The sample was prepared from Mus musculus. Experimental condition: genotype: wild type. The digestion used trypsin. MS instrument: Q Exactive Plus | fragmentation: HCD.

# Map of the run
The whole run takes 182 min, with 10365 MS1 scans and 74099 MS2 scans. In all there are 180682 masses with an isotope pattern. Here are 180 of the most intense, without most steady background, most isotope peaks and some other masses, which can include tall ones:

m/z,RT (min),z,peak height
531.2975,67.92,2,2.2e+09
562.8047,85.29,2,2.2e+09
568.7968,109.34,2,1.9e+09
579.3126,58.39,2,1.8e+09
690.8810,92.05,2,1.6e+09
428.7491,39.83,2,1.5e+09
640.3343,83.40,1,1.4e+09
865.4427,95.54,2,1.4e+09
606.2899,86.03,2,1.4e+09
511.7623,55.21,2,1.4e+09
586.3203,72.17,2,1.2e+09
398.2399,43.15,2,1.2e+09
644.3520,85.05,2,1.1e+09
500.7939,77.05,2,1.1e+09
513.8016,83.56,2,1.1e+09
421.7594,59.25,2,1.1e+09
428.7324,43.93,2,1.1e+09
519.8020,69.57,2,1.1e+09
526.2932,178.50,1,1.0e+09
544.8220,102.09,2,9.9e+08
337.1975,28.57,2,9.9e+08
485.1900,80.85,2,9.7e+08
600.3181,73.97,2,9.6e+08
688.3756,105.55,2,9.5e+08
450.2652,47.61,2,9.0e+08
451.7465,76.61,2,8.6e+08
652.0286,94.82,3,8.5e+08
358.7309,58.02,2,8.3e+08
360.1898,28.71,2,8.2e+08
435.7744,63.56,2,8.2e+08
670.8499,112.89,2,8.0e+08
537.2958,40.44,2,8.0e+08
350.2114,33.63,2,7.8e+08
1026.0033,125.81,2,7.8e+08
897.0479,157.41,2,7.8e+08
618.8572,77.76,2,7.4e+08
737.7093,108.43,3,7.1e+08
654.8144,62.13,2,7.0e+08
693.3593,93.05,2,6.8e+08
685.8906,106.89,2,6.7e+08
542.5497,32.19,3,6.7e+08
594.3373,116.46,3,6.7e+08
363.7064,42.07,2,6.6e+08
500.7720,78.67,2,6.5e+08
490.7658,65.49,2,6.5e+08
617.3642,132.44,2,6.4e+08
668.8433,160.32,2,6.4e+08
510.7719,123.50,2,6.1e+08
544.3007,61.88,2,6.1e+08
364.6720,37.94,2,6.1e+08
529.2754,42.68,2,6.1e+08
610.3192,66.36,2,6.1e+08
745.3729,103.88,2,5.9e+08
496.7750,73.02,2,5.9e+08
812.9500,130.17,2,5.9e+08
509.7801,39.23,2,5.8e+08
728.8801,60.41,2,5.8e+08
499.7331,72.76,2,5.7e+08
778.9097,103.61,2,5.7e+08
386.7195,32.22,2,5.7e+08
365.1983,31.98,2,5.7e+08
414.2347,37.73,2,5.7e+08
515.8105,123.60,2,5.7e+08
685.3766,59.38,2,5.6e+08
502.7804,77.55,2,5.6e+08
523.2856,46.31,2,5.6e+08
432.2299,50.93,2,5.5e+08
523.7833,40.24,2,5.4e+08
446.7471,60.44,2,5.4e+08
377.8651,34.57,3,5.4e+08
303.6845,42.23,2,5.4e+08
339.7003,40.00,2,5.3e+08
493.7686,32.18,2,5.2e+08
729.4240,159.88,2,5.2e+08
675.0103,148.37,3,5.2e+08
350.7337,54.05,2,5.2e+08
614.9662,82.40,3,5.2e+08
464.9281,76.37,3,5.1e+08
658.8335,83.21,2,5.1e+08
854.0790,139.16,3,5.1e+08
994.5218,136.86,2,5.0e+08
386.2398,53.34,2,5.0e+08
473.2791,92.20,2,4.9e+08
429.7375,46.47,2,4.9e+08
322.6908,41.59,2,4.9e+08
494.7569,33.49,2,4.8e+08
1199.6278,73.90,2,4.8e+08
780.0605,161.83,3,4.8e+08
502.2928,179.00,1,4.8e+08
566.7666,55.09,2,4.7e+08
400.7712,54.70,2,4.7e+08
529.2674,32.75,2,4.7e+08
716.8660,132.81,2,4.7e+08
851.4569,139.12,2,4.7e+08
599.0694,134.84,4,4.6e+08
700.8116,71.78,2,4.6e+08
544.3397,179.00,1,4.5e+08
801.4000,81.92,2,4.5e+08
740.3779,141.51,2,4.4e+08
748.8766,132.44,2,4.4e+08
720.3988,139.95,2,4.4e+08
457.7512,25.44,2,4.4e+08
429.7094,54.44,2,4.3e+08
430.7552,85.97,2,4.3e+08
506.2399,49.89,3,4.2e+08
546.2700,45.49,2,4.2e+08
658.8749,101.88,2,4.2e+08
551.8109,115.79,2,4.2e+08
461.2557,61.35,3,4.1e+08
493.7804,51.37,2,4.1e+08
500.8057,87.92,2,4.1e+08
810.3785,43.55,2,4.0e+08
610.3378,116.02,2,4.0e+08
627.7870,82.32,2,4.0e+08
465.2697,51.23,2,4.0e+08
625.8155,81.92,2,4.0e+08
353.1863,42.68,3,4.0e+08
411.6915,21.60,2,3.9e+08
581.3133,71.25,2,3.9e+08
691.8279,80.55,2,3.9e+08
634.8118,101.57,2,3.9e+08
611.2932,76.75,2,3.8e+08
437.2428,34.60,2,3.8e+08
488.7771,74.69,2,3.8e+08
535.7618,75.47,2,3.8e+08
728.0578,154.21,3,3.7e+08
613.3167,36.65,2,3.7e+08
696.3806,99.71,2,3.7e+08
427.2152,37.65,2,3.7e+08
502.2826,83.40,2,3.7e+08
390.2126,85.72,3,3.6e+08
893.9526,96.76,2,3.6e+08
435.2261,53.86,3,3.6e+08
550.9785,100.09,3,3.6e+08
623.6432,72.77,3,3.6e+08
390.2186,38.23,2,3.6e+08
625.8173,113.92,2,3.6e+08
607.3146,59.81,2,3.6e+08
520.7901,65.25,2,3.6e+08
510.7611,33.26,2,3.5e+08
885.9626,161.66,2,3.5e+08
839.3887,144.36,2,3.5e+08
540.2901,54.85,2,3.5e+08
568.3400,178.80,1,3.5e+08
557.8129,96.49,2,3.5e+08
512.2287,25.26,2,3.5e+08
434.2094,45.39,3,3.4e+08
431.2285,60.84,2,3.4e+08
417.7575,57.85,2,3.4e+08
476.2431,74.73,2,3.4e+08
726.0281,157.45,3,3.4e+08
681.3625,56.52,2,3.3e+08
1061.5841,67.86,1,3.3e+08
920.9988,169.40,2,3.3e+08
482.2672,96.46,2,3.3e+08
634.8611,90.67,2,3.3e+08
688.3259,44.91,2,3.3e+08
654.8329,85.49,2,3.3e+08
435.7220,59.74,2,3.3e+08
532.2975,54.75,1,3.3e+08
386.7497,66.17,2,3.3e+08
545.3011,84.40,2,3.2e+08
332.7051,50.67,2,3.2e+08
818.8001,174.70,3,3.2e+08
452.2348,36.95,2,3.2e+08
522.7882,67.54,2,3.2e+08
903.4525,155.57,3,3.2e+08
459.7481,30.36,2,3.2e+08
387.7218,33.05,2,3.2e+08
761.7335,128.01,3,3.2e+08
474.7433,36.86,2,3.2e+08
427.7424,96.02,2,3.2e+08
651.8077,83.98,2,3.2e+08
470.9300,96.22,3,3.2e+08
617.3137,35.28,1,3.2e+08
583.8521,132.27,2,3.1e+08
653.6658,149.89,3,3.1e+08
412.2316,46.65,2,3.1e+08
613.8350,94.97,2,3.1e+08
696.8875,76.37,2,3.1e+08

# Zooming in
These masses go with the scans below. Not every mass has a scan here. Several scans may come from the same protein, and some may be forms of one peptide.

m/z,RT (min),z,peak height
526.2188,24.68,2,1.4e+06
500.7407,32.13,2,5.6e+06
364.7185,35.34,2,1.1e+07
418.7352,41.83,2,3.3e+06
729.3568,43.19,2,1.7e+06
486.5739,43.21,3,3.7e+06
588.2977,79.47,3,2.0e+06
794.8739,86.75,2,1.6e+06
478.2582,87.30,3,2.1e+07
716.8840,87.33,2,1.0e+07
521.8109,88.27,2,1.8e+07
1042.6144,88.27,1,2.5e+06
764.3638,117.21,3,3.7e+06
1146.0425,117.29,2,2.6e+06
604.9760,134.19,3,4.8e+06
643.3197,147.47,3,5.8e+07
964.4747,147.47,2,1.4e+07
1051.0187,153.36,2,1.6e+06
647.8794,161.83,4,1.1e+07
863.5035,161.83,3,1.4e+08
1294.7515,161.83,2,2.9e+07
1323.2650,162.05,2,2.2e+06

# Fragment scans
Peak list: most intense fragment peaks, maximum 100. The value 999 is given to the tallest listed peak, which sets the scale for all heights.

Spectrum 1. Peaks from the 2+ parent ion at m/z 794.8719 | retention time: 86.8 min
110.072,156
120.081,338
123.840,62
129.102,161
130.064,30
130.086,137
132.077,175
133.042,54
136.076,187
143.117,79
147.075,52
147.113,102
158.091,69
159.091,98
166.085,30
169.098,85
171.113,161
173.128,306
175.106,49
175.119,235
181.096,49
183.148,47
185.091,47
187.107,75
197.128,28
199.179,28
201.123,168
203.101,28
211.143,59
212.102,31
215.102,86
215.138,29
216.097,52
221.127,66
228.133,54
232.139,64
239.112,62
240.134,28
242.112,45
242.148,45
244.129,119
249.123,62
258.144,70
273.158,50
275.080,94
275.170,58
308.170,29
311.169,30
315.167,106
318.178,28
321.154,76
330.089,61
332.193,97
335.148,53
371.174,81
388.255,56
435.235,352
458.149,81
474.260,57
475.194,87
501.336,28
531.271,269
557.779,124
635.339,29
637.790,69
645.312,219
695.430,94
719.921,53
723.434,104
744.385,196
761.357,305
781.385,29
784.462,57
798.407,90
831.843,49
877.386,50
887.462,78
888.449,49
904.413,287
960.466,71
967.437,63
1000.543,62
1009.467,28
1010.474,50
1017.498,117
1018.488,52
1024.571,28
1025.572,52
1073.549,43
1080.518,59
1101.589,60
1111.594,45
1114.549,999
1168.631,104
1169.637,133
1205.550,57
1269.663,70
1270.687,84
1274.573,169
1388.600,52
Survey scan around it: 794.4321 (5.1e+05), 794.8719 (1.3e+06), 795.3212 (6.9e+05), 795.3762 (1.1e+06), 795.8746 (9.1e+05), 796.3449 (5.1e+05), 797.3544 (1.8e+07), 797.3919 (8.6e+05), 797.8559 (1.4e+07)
Rank 1: SLNC[Carbamidomethyl]PLC[Carbamidomethyl]VNPVC[Carbamidomethyl]R
Assignment confidence: 99%
What each peak is: 133.042 -> imm C(cam) | 158.091 -> y1-NH3+ | 173.128 -> a2+ | 175.119 -> y1+ | 201.123 -> b2+ | 311.169 -> int(VNP) | 315.167 -> b3+ | 335.148 -> y2+ | 371.174 -> int(C[Carbamidomethyl]PL) | 475.194 -> b4+ | 531.271 -> y4+ | 557.779 -> y9++ | 637.790 -> y10++ | 645.312 -> y5+ | 744.385 -> y6+ | 904.413 -> y7+ | 1017.498 -> y8+ | 1114.549 -> y9+ | 1274.573 -> y10+

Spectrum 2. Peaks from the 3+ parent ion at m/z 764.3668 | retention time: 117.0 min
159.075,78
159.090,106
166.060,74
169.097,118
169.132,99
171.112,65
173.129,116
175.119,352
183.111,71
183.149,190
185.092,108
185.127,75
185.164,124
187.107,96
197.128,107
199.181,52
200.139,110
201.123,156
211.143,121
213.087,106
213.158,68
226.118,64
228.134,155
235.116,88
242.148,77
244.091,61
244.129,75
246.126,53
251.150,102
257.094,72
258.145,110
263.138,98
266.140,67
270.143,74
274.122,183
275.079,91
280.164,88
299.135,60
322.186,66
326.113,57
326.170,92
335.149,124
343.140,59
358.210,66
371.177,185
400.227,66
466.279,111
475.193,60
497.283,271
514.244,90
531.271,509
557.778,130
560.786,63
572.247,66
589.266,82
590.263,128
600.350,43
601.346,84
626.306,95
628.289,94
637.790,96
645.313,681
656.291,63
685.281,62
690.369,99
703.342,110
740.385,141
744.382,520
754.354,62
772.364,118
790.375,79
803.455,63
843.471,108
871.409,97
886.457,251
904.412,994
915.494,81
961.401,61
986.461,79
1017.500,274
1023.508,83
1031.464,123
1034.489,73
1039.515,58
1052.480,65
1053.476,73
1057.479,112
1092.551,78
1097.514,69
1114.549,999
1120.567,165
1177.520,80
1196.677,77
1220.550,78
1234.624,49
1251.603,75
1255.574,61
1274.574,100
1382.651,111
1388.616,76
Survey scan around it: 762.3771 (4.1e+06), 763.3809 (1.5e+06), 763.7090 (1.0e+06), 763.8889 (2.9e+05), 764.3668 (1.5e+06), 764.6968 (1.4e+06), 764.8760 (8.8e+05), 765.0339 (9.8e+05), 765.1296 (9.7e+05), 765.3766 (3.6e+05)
Relative to scan 1, the neutral mass is about 702.35 Da heavier. Recurring here: that scan's y2+, y4+, y5+, y6+, y7+, y9+, y9++ and y10++. Moved by the same mass: that scan's b3+ to 1017.500 (b9+ here), b4+ to 1177.520 (b10+ here).
Rank 1: LC[Carbamidomethyl]STQLSLNC[Carbamidomethyl]PLC[Carbamidomethyl]VNPVC[Carbamidomethyl]R
Assignment confidence: 99%
What each peak is: 169.132 -> int(PV-CO) | 173.129 -> int(LS-CO) | 175.119 -> y1+ | 183.111 -> int(LS-H2O) | 183.149 -> int(PL-CO) | 197.128 -> int(PV) | 200.139 -> int(LN-CO) | 201.123 -> int(LS) | 211.143 -> int(PL) | 228.134 -> int(LN) | 242.148 -> int(QL) | 246.126 -> a2+ | 266.140 -> y4++ | 274.122 -> b2+ | 275.079 -> int(NC[Carbamidomethyl]) | 335.149 -> y2+ | 343.140 -> b3-H2O+ | 371.177 -> int(C[Carbamidomethyl]PL) | 475.193 -> int(SLNC[Carbamidomethyl]) | 514.244 -> y4-NH3+ | 531.271 -> y4+ | 557.778 -> y9++ | 572.247 -> b5-H2O+ | 590.263 -> b5+ | 628.289 -> y5-NH3+ | 637.790 -> y10++ | 645.313 -> y5+ | 703.342 -> b6+ | 744.382 -> y6+ | 772.364 -> b7-H2O+ | 790.375 -> b7+ | 904.412 -> y7+ | 1017.500 -> b9+ | 1097.514 -> y9-NH3+ | 1114.549 -> y9+ | 1177.520 -> b10+ | 1274.574 -> b11+ | 1388.616 -> y11+

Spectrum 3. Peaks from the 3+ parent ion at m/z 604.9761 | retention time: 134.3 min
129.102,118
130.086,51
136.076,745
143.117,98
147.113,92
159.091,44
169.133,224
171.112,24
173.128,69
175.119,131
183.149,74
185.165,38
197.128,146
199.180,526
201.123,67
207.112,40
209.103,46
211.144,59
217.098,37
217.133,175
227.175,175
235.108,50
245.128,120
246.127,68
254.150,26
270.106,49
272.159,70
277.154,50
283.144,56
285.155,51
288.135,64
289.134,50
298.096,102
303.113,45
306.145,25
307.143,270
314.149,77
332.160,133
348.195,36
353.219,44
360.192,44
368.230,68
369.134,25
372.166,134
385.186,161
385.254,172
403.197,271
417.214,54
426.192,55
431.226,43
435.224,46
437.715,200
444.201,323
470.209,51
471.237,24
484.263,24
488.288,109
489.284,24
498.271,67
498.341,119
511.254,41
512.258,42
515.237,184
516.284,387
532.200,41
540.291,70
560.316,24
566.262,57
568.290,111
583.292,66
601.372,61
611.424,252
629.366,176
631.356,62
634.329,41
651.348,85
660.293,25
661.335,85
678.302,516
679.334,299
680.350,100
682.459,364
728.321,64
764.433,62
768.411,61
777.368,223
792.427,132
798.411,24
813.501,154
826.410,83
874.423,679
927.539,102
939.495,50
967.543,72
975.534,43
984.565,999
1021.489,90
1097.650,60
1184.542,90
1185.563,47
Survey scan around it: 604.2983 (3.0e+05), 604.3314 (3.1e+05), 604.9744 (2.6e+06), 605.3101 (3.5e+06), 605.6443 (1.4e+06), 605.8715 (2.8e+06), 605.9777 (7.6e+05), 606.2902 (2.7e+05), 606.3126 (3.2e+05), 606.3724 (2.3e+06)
Rank 1: IPFSAIYFPVYAHC[Carbamidomethyl]K
Assignment confidence: 99%
What each peak is: 129.102 -> y1-H2O+ | 130.086 -> y1-NH3+ | 136.076 -> imm Y | 147.113 -> y1+ | 183.149 -> a2+ | 211.144 -> b2+ | 254.150 -> int(SAI-H2O) | 272.159 -> int(SAI) | 288.135 -> int(FSA-H2O) | 289.134 -> y2-H2O+ | 306.145 -> int(FSA) | 307.143 -> y2+ | 314.149 -> int(PFS-H2O) | 332.160 -> int(PFS) | 360.192 -> int(PVY) | 369.134 -> int(AHC[Carbamidomethyl]) | 372.166 -> int(YAH) | 403.197 -> int(PFSA) | 426.192 -> y3-H2O+ | 431.226 -> int(PVYA) | 435.224 -> int(SAIY) | 437.715 -> y7++ | 444.201 -> y3+ | 471.237 -> int(VYAH) | 488.288 -> a5+ | 498.271 -> b5-H2O+ | 511.254 -> y8++ | 515.237 -> y4+ | 516.284 -> b5+ | 532.200 -> int(YAHC[Carbamidomethyl]) | 568.290 -> int(PVYAH) | 601.372 -> a6+ | 629.366 -> b6+ | 678.302 -> y5+ | 728.321 -> int(PVYAHC[Carbamidomethyl]) | 764.433 -> a7+ | 777.368 -> y6+ | 792.427 -> b7+ | 874.423 -> y7+ | 939.495 -> b8+ | 1021.489 -> y8+

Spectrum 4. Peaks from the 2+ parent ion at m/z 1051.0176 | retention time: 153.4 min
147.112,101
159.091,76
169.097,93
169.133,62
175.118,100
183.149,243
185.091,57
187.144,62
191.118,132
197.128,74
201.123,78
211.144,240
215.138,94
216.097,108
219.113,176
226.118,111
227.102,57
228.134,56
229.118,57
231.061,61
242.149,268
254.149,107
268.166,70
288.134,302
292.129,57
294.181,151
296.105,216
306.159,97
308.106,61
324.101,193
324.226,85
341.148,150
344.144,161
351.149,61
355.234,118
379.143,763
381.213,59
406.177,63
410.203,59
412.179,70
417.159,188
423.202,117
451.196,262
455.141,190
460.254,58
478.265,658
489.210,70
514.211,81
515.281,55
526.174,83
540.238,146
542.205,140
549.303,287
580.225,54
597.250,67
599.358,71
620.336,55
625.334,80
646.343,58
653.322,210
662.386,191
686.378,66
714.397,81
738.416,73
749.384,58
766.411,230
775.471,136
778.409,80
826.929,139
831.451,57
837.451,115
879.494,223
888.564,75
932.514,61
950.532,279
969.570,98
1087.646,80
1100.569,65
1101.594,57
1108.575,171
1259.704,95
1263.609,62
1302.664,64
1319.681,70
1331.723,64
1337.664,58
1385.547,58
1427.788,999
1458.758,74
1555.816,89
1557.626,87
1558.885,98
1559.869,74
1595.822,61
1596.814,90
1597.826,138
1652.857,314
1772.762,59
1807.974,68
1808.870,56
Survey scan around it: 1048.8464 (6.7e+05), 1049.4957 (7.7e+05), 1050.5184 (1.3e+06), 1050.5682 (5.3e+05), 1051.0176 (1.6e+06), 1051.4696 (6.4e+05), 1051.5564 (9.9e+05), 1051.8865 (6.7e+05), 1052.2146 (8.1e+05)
Rank 1: AFC[Carbamidomethyl]YMPAGDAQLLLAPSFK at M+1
Assignment confidence: 99%
What each peak is: 147.112 -> y1+ | 191.118 -> a2+ | 219.113 -> b2+ | 226.118 -> int(PAG) | 294.181 -> y2+ | 351.149 -> a3+ | 355.234 -> int(QLL) | 379.143 -> b3+ | 381.213 -> y3+ | 455.141 -> int(C[Carbamidomethyl]YM) | 460.254 -> y4-H2O+ | 478.265 -> y4+ | 514.211 -> a4+ | 540.238 -> int(PAGDAQ) | 542.205 -> b4+ | 549.303 -> y5+ | 662.386 -> y6+ | 714.397 -> y14++ | 775.471 -> y7+ | 1087.646 -> y10+ | 1259.704 -> y12+ | 1427.788 -> y14+

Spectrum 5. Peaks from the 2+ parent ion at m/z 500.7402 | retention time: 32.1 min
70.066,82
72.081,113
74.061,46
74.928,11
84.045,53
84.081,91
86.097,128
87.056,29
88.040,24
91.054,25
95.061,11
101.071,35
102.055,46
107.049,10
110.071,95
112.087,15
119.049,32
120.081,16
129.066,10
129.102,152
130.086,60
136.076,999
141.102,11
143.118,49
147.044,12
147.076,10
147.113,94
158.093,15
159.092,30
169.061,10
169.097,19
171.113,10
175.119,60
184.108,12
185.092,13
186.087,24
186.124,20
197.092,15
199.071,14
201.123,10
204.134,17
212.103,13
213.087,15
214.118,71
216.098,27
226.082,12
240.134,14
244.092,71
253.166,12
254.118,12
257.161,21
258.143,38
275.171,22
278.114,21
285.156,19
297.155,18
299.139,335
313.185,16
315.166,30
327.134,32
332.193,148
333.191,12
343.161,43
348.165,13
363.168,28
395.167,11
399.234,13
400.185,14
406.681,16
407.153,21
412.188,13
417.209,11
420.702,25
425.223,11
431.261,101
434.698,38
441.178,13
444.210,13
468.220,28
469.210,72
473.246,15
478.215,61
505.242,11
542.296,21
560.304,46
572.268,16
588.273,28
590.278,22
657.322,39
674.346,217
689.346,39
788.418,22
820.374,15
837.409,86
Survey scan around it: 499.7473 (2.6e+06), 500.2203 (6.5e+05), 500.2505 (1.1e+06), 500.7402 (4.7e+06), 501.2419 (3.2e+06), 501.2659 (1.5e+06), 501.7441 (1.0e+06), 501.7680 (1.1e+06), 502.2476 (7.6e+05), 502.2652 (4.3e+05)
Rank 1: YYNEVGQK
Assignment confidence: 99%
What each peak is: 72.081 -> imm V | 84.045 -> imm E-H2O | 84.081 -> imm K-NH3 | 87.056 -> imm N | 101.071 -> imm Q | 102.055 -> imm E | 129.102 -> y1-H2O+ | 130.086 -> y1-NH3+ | 136.076 -> imm Y | 147.113 -> y1+ | 158.093 -> int(GQ-CO) | 186.087 -> int(GQ) | 216.098 -> int(NE-CO) | 226.082 -> int(NE-H2O) | 244.092 -> int(NE) | 257.161 -> y2-H2O+ | 258.143 -> y2-NH3+ | 275.171 -> y2+ | 278.114 -> int(YN) | 285.156 -> int(VGQ) | 299.139 -> a2+ | 315.166 -> y3-NH3+ | 327.134 -> b2+ | 332.193 -> y3+ | 343.161 -> int(NEV) | 400.185 -> int(NEVG) | 407.153 -> int(YNE) | 431.261 -> y4+ | 441.178 -> b3+ | 542.296 -> y5-H2O+ | 560.304 -> y5+ | 657.322 -> y6-NH3+ | 674.346 -> y6+ | 837.409 -> y7+

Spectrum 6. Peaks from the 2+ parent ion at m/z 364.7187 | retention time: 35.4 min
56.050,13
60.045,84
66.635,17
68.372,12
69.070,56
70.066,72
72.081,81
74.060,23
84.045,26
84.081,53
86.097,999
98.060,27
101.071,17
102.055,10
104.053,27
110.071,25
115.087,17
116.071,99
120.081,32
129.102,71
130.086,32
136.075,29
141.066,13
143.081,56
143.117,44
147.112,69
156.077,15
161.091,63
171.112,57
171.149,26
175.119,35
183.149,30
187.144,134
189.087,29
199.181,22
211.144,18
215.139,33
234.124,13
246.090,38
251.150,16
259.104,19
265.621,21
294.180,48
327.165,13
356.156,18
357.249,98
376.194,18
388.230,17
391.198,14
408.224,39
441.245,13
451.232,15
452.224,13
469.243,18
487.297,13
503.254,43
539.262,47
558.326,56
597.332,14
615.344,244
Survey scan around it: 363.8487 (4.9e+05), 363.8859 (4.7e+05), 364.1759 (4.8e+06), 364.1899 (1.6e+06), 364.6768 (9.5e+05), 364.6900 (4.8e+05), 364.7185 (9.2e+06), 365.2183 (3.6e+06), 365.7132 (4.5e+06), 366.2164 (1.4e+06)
Rank 1: IGGGSPIK
Assignment confidence: 99%
What each peak is: 60.045 -> imm S | 70.066 -> imm P | 84.081 -> imm K-NH3 | 86.097 -> imm L/I | 129.102 -> y1-H2O+ | 130.086 -> y1-NH3+ | 143.117 -> a2+ | 147.112 -> y1+ | 171.112 -> b2+ | 183.149 -> int(PI-CO) | 211.144 -> int(PI) | 259.104 -> int(GGGS) | 357.249 -> y3+ | 441.245 -> a6+ | 451.232 -> b6-H2O+ | 469.243 -> b6+ | 558.326 -> y6+ | 597.332 -> y7-H2O+ | 615.344 -> y7+

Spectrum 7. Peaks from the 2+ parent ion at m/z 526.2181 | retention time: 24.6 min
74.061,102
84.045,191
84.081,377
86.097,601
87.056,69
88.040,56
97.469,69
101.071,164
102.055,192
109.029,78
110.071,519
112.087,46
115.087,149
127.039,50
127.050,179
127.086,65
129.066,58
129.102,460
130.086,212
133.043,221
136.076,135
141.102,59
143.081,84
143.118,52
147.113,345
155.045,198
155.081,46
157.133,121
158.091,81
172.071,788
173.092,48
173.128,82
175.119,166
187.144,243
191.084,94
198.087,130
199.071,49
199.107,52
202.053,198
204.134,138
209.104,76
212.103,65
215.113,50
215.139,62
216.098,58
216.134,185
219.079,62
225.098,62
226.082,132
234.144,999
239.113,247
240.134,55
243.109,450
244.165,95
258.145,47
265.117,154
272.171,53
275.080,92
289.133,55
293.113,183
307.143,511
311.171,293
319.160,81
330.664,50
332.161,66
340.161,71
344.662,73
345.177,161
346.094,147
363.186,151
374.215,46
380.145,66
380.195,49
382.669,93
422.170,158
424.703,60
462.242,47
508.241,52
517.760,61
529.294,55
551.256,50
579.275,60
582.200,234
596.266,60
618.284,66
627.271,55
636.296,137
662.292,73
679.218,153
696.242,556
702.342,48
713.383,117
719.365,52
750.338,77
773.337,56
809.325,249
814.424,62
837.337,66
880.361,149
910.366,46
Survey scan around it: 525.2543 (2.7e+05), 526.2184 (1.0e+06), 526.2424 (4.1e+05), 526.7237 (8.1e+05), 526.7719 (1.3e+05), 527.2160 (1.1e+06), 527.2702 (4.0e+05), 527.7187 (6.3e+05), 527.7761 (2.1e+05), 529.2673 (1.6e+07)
Rank 1: GNALNC[Carbamidomethyl]DC[Carbamidomethyl]K
Assignment confidence: 99%
What each peak is: 84.081 -> imm K-NH3 | 86.097 -> imm L/I | 87.056 -> imm N | 88.040 -> imm D | 129.102 -> y1-H2O+ | 130.086 -> y1-NH3+ | 133.043 -> imm C(cam) | 147.113 -> y1+ | 155.045 -> b2-NH3+ | 172.071 -> b2+ | 215.113 -> a3+ | 225.098 -> b3-H2O+ | 226.082 -> b3-NH3+ | 243.109 -> b3+ | 289.133 -> y2-H2O+ | 307.143 -> y2+ | 422.170 -> y3+ | 582.200 -> y4+ | 679.218 -> y5-NH3+ | 696.242 -> y5+ | 809.325 -> y6+ | 880.361 -> y7+
Further peaks fit a co-eluting peptide: THTPSPTSPK (2+, m/z 526.77): 239.113 -> b2+ | 244.165 -> y2+ | 340.161 -> b3+ | 529.294 -> y5+ | 713.383 -> y7+ | 814.424 -> y8+

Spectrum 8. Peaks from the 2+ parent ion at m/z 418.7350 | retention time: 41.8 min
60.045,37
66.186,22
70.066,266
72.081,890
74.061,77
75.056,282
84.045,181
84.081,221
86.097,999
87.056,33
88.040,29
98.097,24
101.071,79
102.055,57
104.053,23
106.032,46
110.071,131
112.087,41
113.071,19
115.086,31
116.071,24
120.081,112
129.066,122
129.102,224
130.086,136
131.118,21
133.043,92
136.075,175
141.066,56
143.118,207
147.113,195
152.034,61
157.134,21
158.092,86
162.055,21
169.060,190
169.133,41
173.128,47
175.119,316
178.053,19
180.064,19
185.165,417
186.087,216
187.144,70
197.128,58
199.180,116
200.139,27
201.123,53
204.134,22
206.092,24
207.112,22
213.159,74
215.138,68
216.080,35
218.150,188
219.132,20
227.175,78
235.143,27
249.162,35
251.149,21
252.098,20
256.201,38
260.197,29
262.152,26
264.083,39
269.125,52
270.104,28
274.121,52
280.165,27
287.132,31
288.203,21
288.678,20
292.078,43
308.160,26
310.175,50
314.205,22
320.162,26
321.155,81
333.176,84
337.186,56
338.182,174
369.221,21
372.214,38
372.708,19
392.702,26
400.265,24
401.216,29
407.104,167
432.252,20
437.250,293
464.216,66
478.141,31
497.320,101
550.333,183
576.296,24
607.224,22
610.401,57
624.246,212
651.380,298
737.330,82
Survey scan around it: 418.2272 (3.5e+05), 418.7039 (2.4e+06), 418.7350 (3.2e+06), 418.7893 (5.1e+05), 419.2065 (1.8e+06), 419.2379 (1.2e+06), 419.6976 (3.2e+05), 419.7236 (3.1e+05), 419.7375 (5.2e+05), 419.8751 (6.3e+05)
Rank 1: GQTLVYR
Assignment confidence: 98%
What each peak is: 72.081 -> imm V | 74.061 -> imm T | 84.045 -> imm Q-NH3 | 86.097 -> imm L/I | 101.071 -> imm Q | 112.087 -> imm R-NH3 | 136.075 -> imm Y | 158.092 -> a2+ | 169.060 -> b2-NH3+ | 175.119 -> y1+ | 186.087 -> b2+ | 187.144 -> int(TL-CO) | 197.128 -> int(TL-H2O) | 215.138 -> int(TL) | 269.125 -> b3-H2O+ | 270.104 -> b3-NH3+ | 287.132 -> b3+ | 314.205 -> int(TLV) | 321.155 -> y2-NH3+ | 338.182 -> y2+ | 437.250 -> y3+ | 550.333 -> y4+ | 651.380 -> y5+
Further peaks fit a co-eluting peptide: VLC[Carbamidomethyl]MDAK (2+, m/z 418.70): 147.113 -> y1+ | 213.159 -> b2+ | 218.150 -> y2+ | 333.176 -> y3+ | 464.216 -> y4+ | 624.246 -> y5+ | 737.330 -> y6+

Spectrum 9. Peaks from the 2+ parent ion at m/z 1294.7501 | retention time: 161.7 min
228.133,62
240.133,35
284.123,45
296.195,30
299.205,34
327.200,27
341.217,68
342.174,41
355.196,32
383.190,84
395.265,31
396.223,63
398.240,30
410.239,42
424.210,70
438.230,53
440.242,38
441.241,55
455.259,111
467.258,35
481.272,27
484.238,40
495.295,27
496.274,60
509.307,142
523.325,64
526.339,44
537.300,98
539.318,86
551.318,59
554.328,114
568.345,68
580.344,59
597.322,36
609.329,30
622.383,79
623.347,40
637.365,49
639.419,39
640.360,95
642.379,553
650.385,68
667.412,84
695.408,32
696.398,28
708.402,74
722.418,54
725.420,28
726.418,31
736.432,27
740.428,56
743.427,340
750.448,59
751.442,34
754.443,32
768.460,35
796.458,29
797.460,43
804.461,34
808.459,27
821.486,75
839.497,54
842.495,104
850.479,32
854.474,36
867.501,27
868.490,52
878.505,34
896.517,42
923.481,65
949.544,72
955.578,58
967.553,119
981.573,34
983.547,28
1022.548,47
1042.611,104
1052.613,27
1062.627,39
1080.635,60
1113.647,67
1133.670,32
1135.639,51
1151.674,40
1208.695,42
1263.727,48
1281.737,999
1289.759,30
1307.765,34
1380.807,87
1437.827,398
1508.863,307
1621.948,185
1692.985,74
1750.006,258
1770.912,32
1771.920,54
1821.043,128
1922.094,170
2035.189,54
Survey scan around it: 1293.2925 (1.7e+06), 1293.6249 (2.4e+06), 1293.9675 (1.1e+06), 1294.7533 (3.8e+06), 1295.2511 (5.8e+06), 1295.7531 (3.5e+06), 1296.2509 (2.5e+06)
Rank 1: VGGINLLTAGALAGVPAASLVTPADVIK
Assignment confidence: 99%
What each peak is: 228.133 -> int(IN) | 240.133 -> int(PAA) | 284.123 -> int(PAD) | 299.205 -> a4+ | 327.200 -> b4+ | 341.217 -> int(INL) | 342.174 -> int(GGIN) | 383.190 -> int(PADV) | 398.240 -> int(GINL) | 441.241 -> b5+ | 496.274 -> int(PADVI) | 537.300 -> b6-NH3+ | 539.318 -> int(PAASLV) | 554.328 -> b6+ | 639.419 -> a7+ | 642.379 -> y6+ | 650.385 -> b7-NH3+ | 667.412 -> b7+ | 725.420 -> y7-H2O+ | 743.427 -> y7+ | 750.448 -> b8-H2O+ | 768.460 -> b8+ | 821.486 -> b9-H2O+ | 839.497 -> b9+ | 842.495 -> y8+ | 878.505 -> b10-H2O+ | 896.517 -> b10+ | 949.544 -> b11-H2O+ | 955.578 -> y9+ | 967.553 -> b11+ | 1042.611 -> y10+ | 1062.627 -> b12-H2O+ | 1080.635 -> b12+ | 1113.647 -> y11+ | 1133.670 -> b13-H2O+ | 1151.674 -> b13+ | 1208.695 -> b14+ | 1263.727 -> y13-H2O+ | 1281.737 -> y13+ | 1289.759 -> b15-H2O+ | 1307.765 -> b15+ | 1380.807 -> y14+ | 1437.827 -> y15+ | 1508.863 -> y16+ | 1621.948 -> y17+ | 1692.985 -> y18+ | 1750.006 -> y19+ | 1821.043 -> y20+ | 1922.094 -> y21+ | 2035.189 -> y22+

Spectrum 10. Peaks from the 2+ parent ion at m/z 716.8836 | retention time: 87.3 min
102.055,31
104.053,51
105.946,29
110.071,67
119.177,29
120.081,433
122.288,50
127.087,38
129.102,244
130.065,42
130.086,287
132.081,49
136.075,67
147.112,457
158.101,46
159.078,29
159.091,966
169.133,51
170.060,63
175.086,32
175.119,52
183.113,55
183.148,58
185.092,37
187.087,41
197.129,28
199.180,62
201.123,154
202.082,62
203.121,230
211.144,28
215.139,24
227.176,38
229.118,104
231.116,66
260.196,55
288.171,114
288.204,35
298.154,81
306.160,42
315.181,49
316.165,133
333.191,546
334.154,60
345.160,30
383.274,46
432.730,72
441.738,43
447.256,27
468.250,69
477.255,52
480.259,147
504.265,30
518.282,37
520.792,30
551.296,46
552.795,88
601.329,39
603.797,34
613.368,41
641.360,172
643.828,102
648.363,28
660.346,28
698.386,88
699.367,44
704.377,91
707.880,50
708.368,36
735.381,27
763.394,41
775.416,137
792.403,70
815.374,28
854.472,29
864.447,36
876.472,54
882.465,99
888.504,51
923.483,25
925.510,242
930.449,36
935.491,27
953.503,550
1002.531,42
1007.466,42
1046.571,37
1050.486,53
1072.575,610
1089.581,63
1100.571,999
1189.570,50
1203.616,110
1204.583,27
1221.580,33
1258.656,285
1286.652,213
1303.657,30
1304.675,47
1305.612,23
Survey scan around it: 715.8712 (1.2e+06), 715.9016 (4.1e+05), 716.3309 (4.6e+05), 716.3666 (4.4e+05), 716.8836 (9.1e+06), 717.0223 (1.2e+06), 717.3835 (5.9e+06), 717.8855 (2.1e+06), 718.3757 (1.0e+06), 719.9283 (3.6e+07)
Rank 1: ILREEGPSAFWK
Assignment confidence: 99%
What each peak is: 102.055 -> imm E | 120.081 -> imm F | 129.102 -> y1-H2O+ | 130.086 -> y1-NH3+ | 147.112 -> y1+ | 159.078 -> int(SA) | 159.091 -> imm W | 185.092 -> int(PS) | 199.180 -> a2+ | 227.176 -> b2+ | 306.160 -> int(FW-CO) | 315.181 -> y2-H2O+ | 316.165 -> y2-NH3+ | 333.191 -> y2+ | 334.154 -> int(FW) | 383.274 -> b3+ | 432.730 -> b8-H2O++ | 441.738 -> b8++ | 468.250 -> b9-H2O++ | 477.255 -> b9++ | 480.259 -> y3+ | 551.296 -> y4+ | 603.797 -> y10++ | 613.368 -> a5+ | 641.360 -> b5+ | 643.828 -> b11++ | 660.346 -> y11++ | 698.386 -> b6+ | 707.880 -> prec-H2O++ | 708.368 -> prec-NH3++ | 735.381 -> y6+ | 792.403 -> y7+ | 854.472 -> a8+ | 864.447 -> b8-H2O+ | 882.465 -> b8+ | 925.510 -> a9+ | 935.491 -> b9-H2O+ | 953.503 -> b9+ | 1050.486 -> y9+ | 1072.575 -> a10+ | 1100.571 -> b10+ | 1189.570 -> y10-NH3+ | 1258.656 -> a11+ | 1286.652 -> b11+
Further peaks fit a co-eluting peptide: MVNSNLASVEELK (2+, m/z 717.36): 231.116 -> b2+ | 260.196 -> y2+ | 345.160 -> b3+ | 518.282 -> y4+ | 704.377 -> y6+ | 775.416 -> y7+ | 888.504 -> y8+ | 1089.581 -> y10+ | 1203.616 -> y11+

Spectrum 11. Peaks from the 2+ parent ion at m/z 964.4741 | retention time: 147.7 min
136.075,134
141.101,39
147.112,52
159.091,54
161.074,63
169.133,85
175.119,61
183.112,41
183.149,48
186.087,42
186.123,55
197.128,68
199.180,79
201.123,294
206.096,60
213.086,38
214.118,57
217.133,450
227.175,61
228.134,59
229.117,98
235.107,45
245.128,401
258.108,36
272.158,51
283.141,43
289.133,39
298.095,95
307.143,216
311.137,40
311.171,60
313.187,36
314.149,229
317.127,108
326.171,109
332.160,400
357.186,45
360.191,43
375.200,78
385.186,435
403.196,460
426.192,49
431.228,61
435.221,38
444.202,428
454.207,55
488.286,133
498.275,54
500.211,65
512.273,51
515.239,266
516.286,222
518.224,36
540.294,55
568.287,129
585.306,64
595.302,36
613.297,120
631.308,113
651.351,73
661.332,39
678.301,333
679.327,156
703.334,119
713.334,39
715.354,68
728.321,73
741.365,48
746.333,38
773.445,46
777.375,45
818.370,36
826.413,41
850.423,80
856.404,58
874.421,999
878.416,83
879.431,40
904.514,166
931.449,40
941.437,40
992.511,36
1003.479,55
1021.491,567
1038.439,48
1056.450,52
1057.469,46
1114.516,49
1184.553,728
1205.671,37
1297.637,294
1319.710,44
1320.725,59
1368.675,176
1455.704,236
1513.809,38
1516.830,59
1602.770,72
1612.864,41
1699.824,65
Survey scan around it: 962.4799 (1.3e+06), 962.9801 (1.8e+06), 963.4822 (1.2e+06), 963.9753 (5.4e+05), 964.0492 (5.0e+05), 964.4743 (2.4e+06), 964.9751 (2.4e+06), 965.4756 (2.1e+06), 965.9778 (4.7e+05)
Relative to scan 3, the neutral mass is about 115.03 Da heavier. Recurring here: that scan's y1+, y2+, y3+, y4+, y5+, y6+, y7+ and y8+. Moved by the same mass: scan 3's b2+ to 326.171 (b3+ here), b5+ to 631.308 (b6+ here).
Rank 1: DIPFSAIYFPVYAHC[Carbamidomethyl]K
Assignment confidence: 99%
What each peak is: 136.075 -> imm Y | 147.112 -> y1+ | 169.133 -> int(PV-CO) | 197.128 -> int(PV) | 201.123 -> a2+ | 217.133 -> int(PF-CO) | 229.117 -> b2+ | 235.107 -> int(FS) | 245.128 -> int(PF) | 272.158 -> int(SAI) | 283.141 -> int(YF-CO) | 289.133 -> y2-H2O+ | 298.095 -> int(HC[Carbamidomethyl]) | 307.143 -> y2+ | 311.137 -> int(YF) | 314.149 -> int(PFS-H2O) | 326.171 -> b3+ | 332.160 -> int(PFS) | 360.191 -> int(PVY) | 403.196 -> int(PFSA) | 426.192 -> y3-H2O+ | 431.228 -> int(PVYA) | 435.221 -> int(SAIY) | 444.202 -> y3+ | 515.239 -> y4+ | 568.287 -> int(PVYAH) | 613.297 -> b6-H2O+ | 631.308 -> b6+ | 678.301 -> y5+ | 728.321 -> int(PVYAHC[Carbamidomethyl]) | 777.375 -> y6+ | 850.423 -> y14++ | 874.421 -> y7+ | 1021.491 -> y8+ | 1184.553 -> y9+ | 1297.637 -> y10+ | 1368.675 -> y11+ | 1455.704 -> y12+ | 1602.770 -> y13+ | 1699.824 -> y14+

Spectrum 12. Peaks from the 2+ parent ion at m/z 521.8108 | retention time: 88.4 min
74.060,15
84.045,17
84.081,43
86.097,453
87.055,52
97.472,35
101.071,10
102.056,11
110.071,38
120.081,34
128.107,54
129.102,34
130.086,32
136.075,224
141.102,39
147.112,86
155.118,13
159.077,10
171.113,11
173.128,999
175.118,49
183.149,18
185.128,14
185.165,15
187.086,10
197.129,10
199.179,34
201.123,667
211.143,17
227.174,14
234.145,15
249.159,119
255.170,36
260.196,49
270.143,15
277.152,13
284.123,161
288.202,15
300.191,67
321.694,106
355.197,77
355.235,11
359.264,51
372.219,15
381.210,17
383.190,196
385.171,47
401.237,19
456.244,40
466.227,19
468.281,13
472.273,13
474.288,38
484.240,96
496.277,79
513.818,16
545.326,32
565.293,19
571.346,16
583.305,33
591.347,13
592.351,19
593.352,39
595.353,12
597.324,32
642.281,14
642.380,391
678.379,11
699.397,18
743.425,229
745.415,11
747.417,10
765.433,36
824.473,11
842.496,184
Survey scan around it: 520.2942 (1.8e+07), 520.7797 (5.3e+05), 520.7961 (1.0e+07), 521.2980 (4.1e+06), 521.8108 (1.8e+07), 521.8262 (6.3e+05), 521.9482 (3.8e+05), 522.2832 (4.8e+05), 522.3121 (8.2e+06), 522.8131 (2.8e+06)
Against scan 9, this peptide measures about 1545.88 Da lighter. The peaks in common include that scan's y6+, y7+ and y8+.
Rank 1: SLVTPADVIK
Assignment confidence: 99%
What each peak is: 74.060 -> imm T | 84.081 -> imm K-NH3 | 86.097 -> imm L/I | 129.102 -> y1-H2O+ | 130.086 -> y1-NH3+ | 147.112 -> y1+ | 173.128 -> a2+ | 201.123 -> b2+ | 260.196 -> y2+ | 270.143 -> int(TPA) | 284.123 -> int(PAD) | 300.191 -> b3+ | 321.694 -> y6++ | 359.264 -> y3+ | 372.219 -> y7++ | 383.190 -> int(PADV) | 385.171 -> int(TPAD) | 401.237 -> b4+ | 474.288 -> y4+ | 496.277 -> int(PADVI) | 545.326 -> y5+ | 642.380 -> y6+ | 743.425 -> y7+ | 842.496 -> y8+

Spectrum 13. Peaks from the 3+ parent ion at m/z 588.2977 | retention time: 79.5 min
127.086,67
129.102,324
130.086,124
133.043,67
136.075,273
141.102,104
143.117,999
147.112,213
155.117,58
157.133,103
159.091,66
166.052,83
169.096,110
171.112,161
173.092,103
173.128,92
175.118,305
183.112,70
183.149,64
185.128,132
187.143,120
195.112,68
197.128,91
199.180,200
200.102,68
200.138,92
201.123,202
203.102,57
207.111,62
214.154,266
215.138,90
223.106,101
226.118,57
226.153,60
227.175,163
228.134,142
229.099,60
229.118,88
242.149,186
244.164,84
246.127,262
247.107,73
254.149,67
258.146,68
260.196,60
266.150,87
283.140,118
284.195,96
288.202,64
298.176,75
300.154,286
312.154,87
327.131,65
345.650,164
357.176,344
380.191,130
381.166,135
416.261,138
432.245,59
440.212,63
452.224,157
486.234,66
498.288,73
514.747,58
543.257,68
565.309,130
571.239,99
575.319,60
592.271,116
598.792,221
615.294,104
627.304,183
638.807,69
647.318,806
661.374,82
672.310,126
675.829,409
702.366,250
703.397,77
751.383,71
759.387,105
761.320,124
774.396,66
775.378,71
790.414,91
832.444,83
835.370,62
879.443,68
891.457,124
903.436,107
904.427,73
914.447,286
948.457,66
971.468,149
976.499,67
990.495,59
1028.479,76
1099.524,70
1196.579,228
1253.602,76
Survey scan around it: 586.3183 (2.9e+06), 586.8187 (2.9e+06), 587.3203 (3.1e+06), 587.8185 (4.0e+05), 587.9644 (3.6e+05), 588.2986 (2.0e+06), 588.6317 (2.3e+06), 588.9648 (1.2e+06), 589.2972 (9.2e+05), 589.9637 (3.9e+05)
Rank 1: [Carbamidomethyl]-IADLPPANPDHIGGYR
Assignment confidence: 80%
Alternative assignments: none of these (20%)
What each peak is: 136.075 -> imm Y | 143.117 -> a1+ | 171.112 -> b1+ | 175.118 -> y1+ | 214.154 -> a2+ | 228.134 -> int(IGG) | 242.149 -> b2+ | 266.150 -> int(PPA) | 283.140 -> int(PAN) | 300.154 -> int(ADL) | 327.131 -> int(NPD) | 357.176 -> b3+ | 380.191 -> int(PPAN) | 452.224 -> y4+ | 514.747 -> y9++ | 565.309 -> y5+ | 592.271 -> int(PPANPD) | 598.792 -> y11++ | 638.807 -> y12-NH3++ | 647.318 -> y12++ | 702.366 -> y6+ | 914.447 -> y8+ | 1028.479 -> y9+ | 1099.524 -> y10+ | 1196.579 -> y11+

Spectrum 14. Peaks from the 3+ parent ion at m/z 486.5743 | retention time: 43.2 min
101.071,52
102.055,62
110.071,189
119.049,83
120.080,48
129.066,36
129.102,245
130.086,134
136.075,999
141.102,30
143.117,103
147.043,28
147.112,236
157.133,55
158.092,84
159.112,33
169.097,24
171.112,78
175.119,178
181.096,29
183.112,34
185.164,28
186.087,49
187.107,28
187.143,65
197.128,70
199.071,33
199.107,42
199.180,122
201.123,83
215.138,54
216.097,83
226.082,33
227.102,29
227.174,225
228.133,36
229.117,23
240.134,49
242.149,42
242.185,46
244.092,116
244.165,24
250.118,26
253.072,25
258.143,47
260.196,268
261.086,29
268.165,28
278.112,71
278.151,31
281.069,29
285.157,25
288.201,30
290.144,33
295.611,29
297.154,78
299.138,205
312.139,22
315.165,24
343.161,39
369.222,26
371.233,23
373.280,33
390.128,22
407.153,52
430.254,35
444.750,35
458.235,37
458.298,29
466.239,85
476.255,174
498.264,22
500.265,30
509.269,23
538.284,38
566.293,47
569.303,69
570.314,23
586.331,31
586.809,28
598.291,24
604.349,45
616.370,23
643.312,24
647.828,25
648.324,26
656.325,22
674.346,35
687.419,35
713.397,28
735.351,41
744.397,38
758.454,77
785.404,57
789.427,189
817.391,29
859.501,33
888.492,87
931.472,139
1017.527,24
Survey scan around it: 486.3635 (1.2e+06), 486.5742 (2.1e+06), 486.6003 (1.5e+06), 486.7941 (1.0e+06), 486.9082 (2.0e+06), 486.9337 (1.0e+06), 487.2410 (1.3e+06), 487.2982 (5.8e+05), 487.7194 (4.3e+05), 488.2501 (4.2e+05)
Relative to scan 5, this peptide measures about 457.24 Da heavier. Recurring here: scan 5's y1+. Shifted by that mass: that scan's y3+ to 789.427 (y7+ here), y4+ to 888.492 (y8+ here), y5+ to 1017.527 (y9+ here).
Rank 1: YYNEVGQKPTMK
Assignment confidence: 99%
What each peak is: 101.071 -> imm Q | 102.055 -> imm E | 129.102 -> y1-H2O+ | 130.086 -> y1-NH3+ | 136.075 -> imm Y | 147.112 -> y1+ | 181.096 -> y3-H2O++ | 278.151 -> y2+ | 299.138 -> a2+ | 343.161 -> int(NEV) | 407.153 -> int(YNE) | 444.750 -> y8++ | 458.235 -> y4-H2O+ | 476.255 -> y4+ | 500.265 -> y9-H2O++ | 509.269 -> y9++ | 566.293 -> y10++ | 586.331 -> y5-H2O+ | 604.349 -> y5+ | 647.828 -> y11++ | 789.427 -> y7+ | 888.492 -> y8+ | 1017.527 -> y9+
Further peaks fit a co-eluting peptide: IGAVSVPVHNAHEK (3+, m/z 486.60): 171.112 -> b2+ | 242.149 -> b3+ | 598.291 -> y5+ | 735.351 -> y6+ | 931.472 -> y8+

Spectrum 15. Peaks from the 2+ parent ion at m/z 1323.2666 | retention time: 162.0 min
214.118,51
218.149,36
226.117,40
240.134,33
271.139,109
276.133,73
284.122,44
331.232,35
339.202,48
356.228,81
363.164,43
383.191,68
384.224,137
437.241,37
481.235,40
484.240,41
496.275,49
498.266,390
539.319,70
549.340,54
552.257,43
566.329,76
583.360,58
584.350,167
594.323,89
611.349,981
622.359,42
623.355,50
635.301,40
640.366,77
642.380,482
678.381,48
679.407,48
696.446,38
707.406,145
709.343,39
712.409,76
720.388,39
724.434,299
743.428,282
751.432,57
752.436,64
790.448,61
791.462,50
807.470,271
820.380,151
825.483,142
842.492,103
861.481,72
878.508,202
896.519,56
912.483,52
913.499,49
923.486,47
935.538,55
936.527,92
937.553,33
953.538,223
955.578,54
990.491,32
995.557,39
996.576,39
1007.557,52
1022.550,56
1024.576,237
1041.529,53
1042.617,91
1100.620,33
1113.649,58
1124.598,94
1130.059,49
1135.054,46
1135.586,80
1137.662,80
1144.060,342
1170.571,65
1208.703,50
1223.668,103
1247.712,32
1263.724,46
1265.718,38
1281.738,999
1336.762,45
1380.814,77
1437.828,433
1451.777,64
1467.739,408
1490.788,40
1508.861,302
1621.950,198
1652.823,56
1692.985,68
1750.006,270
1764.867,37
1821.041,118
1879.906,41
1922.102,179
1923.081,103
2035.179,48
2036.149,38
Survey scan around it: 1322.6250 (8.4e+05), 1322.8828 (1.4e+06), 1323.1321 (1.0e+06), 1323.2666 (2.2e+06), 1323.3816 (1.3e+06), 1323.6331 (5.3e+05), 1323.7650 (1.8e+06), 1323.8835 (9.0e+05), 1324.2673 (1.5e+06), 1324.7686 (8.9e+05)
Against scan 9, this peptide measures about 57.03 Da heavier. Recurring here: scan 9's y15+, y16+, y17+, y18+, y19+, y20+, y21+ and y22+. Moved by the same mass: that scan's b4+ to 384.224, b5+ to 498.266, b6+ to 611.349, b7+ to 724.434, b8+ to 825.483.
Rank 1: [Carbamidomethyl]-VGGINLLTAGALAGVPAASLVTPADVIK
Assignment confidence: 75%
Alternative assignments: none of these (25%)
What each peak is: 214.118 -> b2+ | 240.134 -> int(PAA) | 271.139 -> b3+ | 284.122 -> int(PAD) | 339.202 -> int(VPAA) | 356.228 -> a4+ | 383.191 -> int(PADV) | 384.224 -> b4+ | 481.235 -> b5-NH3+ | 496.275 -> int(PADVI) | 498.266 -> b5+ | 539.319 -> int(PAASLV) | 594.323 -> b6-NH3+ | 611.349 -> b6+ | 642.380 -> y6+ | 707.406 -> b7-NH3+ | 724.434 -> b7+ | 743.428 -> y7+ | 807.470 -> b8-H2O+ | 825.483 -> b8+ | 842.492 -> y8+ | 878.508 -> b9-H2O+ | 896.519 -> b9+ | 953.538 -> b10+ | 955.578 -> y9+ | 996.576 -> a11+ | 1007.557 -> b11-NH3+ | 1024.576 -> b11+ | 1042.617 -> y10+ | 1113.649 -> y11+ | 1137.662 -> b12+ | 1208.703 -> b13+ | 1247.712 -> b14-H2O+ | 1263.724 -> y13-H2O+ | 1265.718 -> b14+ | 1281.738 -> y13+ | 1380.814 -> y14+ | 1437.828 -> y15+ | 1508.861 -> y16+ | 1621.950 -> y17+ | 1692.985 -> y18+ | 1750.006 -> y19+ | 1821.041 -> y20+ | 1922.102 -> y21+ | 2035.179 -> y22+

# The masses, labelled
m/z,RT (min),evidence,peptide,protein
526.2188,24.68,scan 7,GNALNC[Carbamidomethyl]DC[Carbamidomethyl]K,Lgi3
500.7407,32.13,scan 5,YYNEVGQK,Fech
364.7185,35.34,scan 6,IGGGSPIK,Fech
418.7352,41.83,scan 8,GQTLVYR,Lgi3
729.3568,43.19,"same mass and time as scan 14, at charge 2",YYNEVGQKPTMK,Fech
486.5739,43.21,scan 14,YYNEVGQKPTMK,Fech
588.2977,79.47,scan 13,[Carbamidomethyl]-IADLPPANPDHIGGYR (uncertain),"Slc25a12, if the peptide is right"
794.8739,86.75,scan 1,SLNC[Carbamidomethyl]PLC[Carbamidomethyl]VNPVC[Carbamidomethyl]R,Fech
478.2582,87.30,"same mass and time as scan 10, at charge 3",ILREEGPSAFWK,Slc25a12
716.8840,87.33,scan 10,ILREEGPSAFWK,Slc25a12
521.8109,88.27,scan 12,SLVTPADVIK,Slc25a12 (or a close relative)
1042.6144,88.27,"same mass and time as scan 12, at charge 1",SLVTPADVIK,Slc25a12 (or a close relative)
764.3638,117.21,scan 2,LC[Carbamidomethyl]STQLSLNC[Carbamidomethyl]PLC[Carbamidomethyl]VNPVC[Carbamidomethyl]R,Fech
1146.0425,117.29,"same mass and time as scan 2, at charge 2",LC[Carbamidomethyl]STQLSLNC[Carbamidomethyl]PLC[Carbamidomethyl]VNPVC[Carbamidomethyl]R,Fech
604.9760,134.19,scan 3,IPFSAIYFPVYAHC[Carbamidomethyl]K,Slc25a12
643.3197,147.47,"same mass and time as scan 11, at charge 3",DIPFSAIYFPVYAHC[Carbamidomethyl]K,Slc25a12
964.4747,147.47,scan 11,DIPFSAIYFPVYAHC[Carbamidomethyl]K,Slc25a12
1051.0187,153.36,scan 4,AFC[Carbamidomethyl]YMPAGDAQLLLAPSFK at M+1,Lgi3
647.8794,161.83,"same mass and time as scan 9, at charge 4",VGGINLLTAGALAGVPAASLVTPADVIK,Slc25a12
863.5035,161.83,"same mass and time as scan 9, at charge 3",VGGINLLTAGALAGVPAASLVTPADVIK,Slc25a12
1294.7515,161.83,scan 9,VGGINLLTAGALAGVPAASLVTPADVIK,Slc25a12
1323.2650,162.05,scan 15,[Carbamidomethyl]-VGGINLLTAGALAGVPAASLVTPADVIK (uncertain),"Slc25a12, if the peptide is right"

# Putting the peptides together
- Scans 1, 2, 5, 6 and 14: 5 peptides of Ferrochelatase, mitochondrial (Fech, P22315). These scans cover residues 125-132, 208-219 and 393-411 of its 422 residues.
- Scans 3, 9, 10, 11 and 12: 5 peptides of Electrogenic aspartate/glutamate antiporter SLC25A12, mitochondrial (Slc25a12, Q8BH59). These scans cover residues 491-506, 516-543 and 567-578 of its 677 residues. 1 of the peptides could also come from a close relative. Scans 13 and 15 may belong here too.
- Scans 4, 7 and 8: 3 peptides of Leucine-rich repeat LGI family member 3 (Lgi3, Q8K406). These scans cover residues 169-177 and 515-540 of its 548 residues.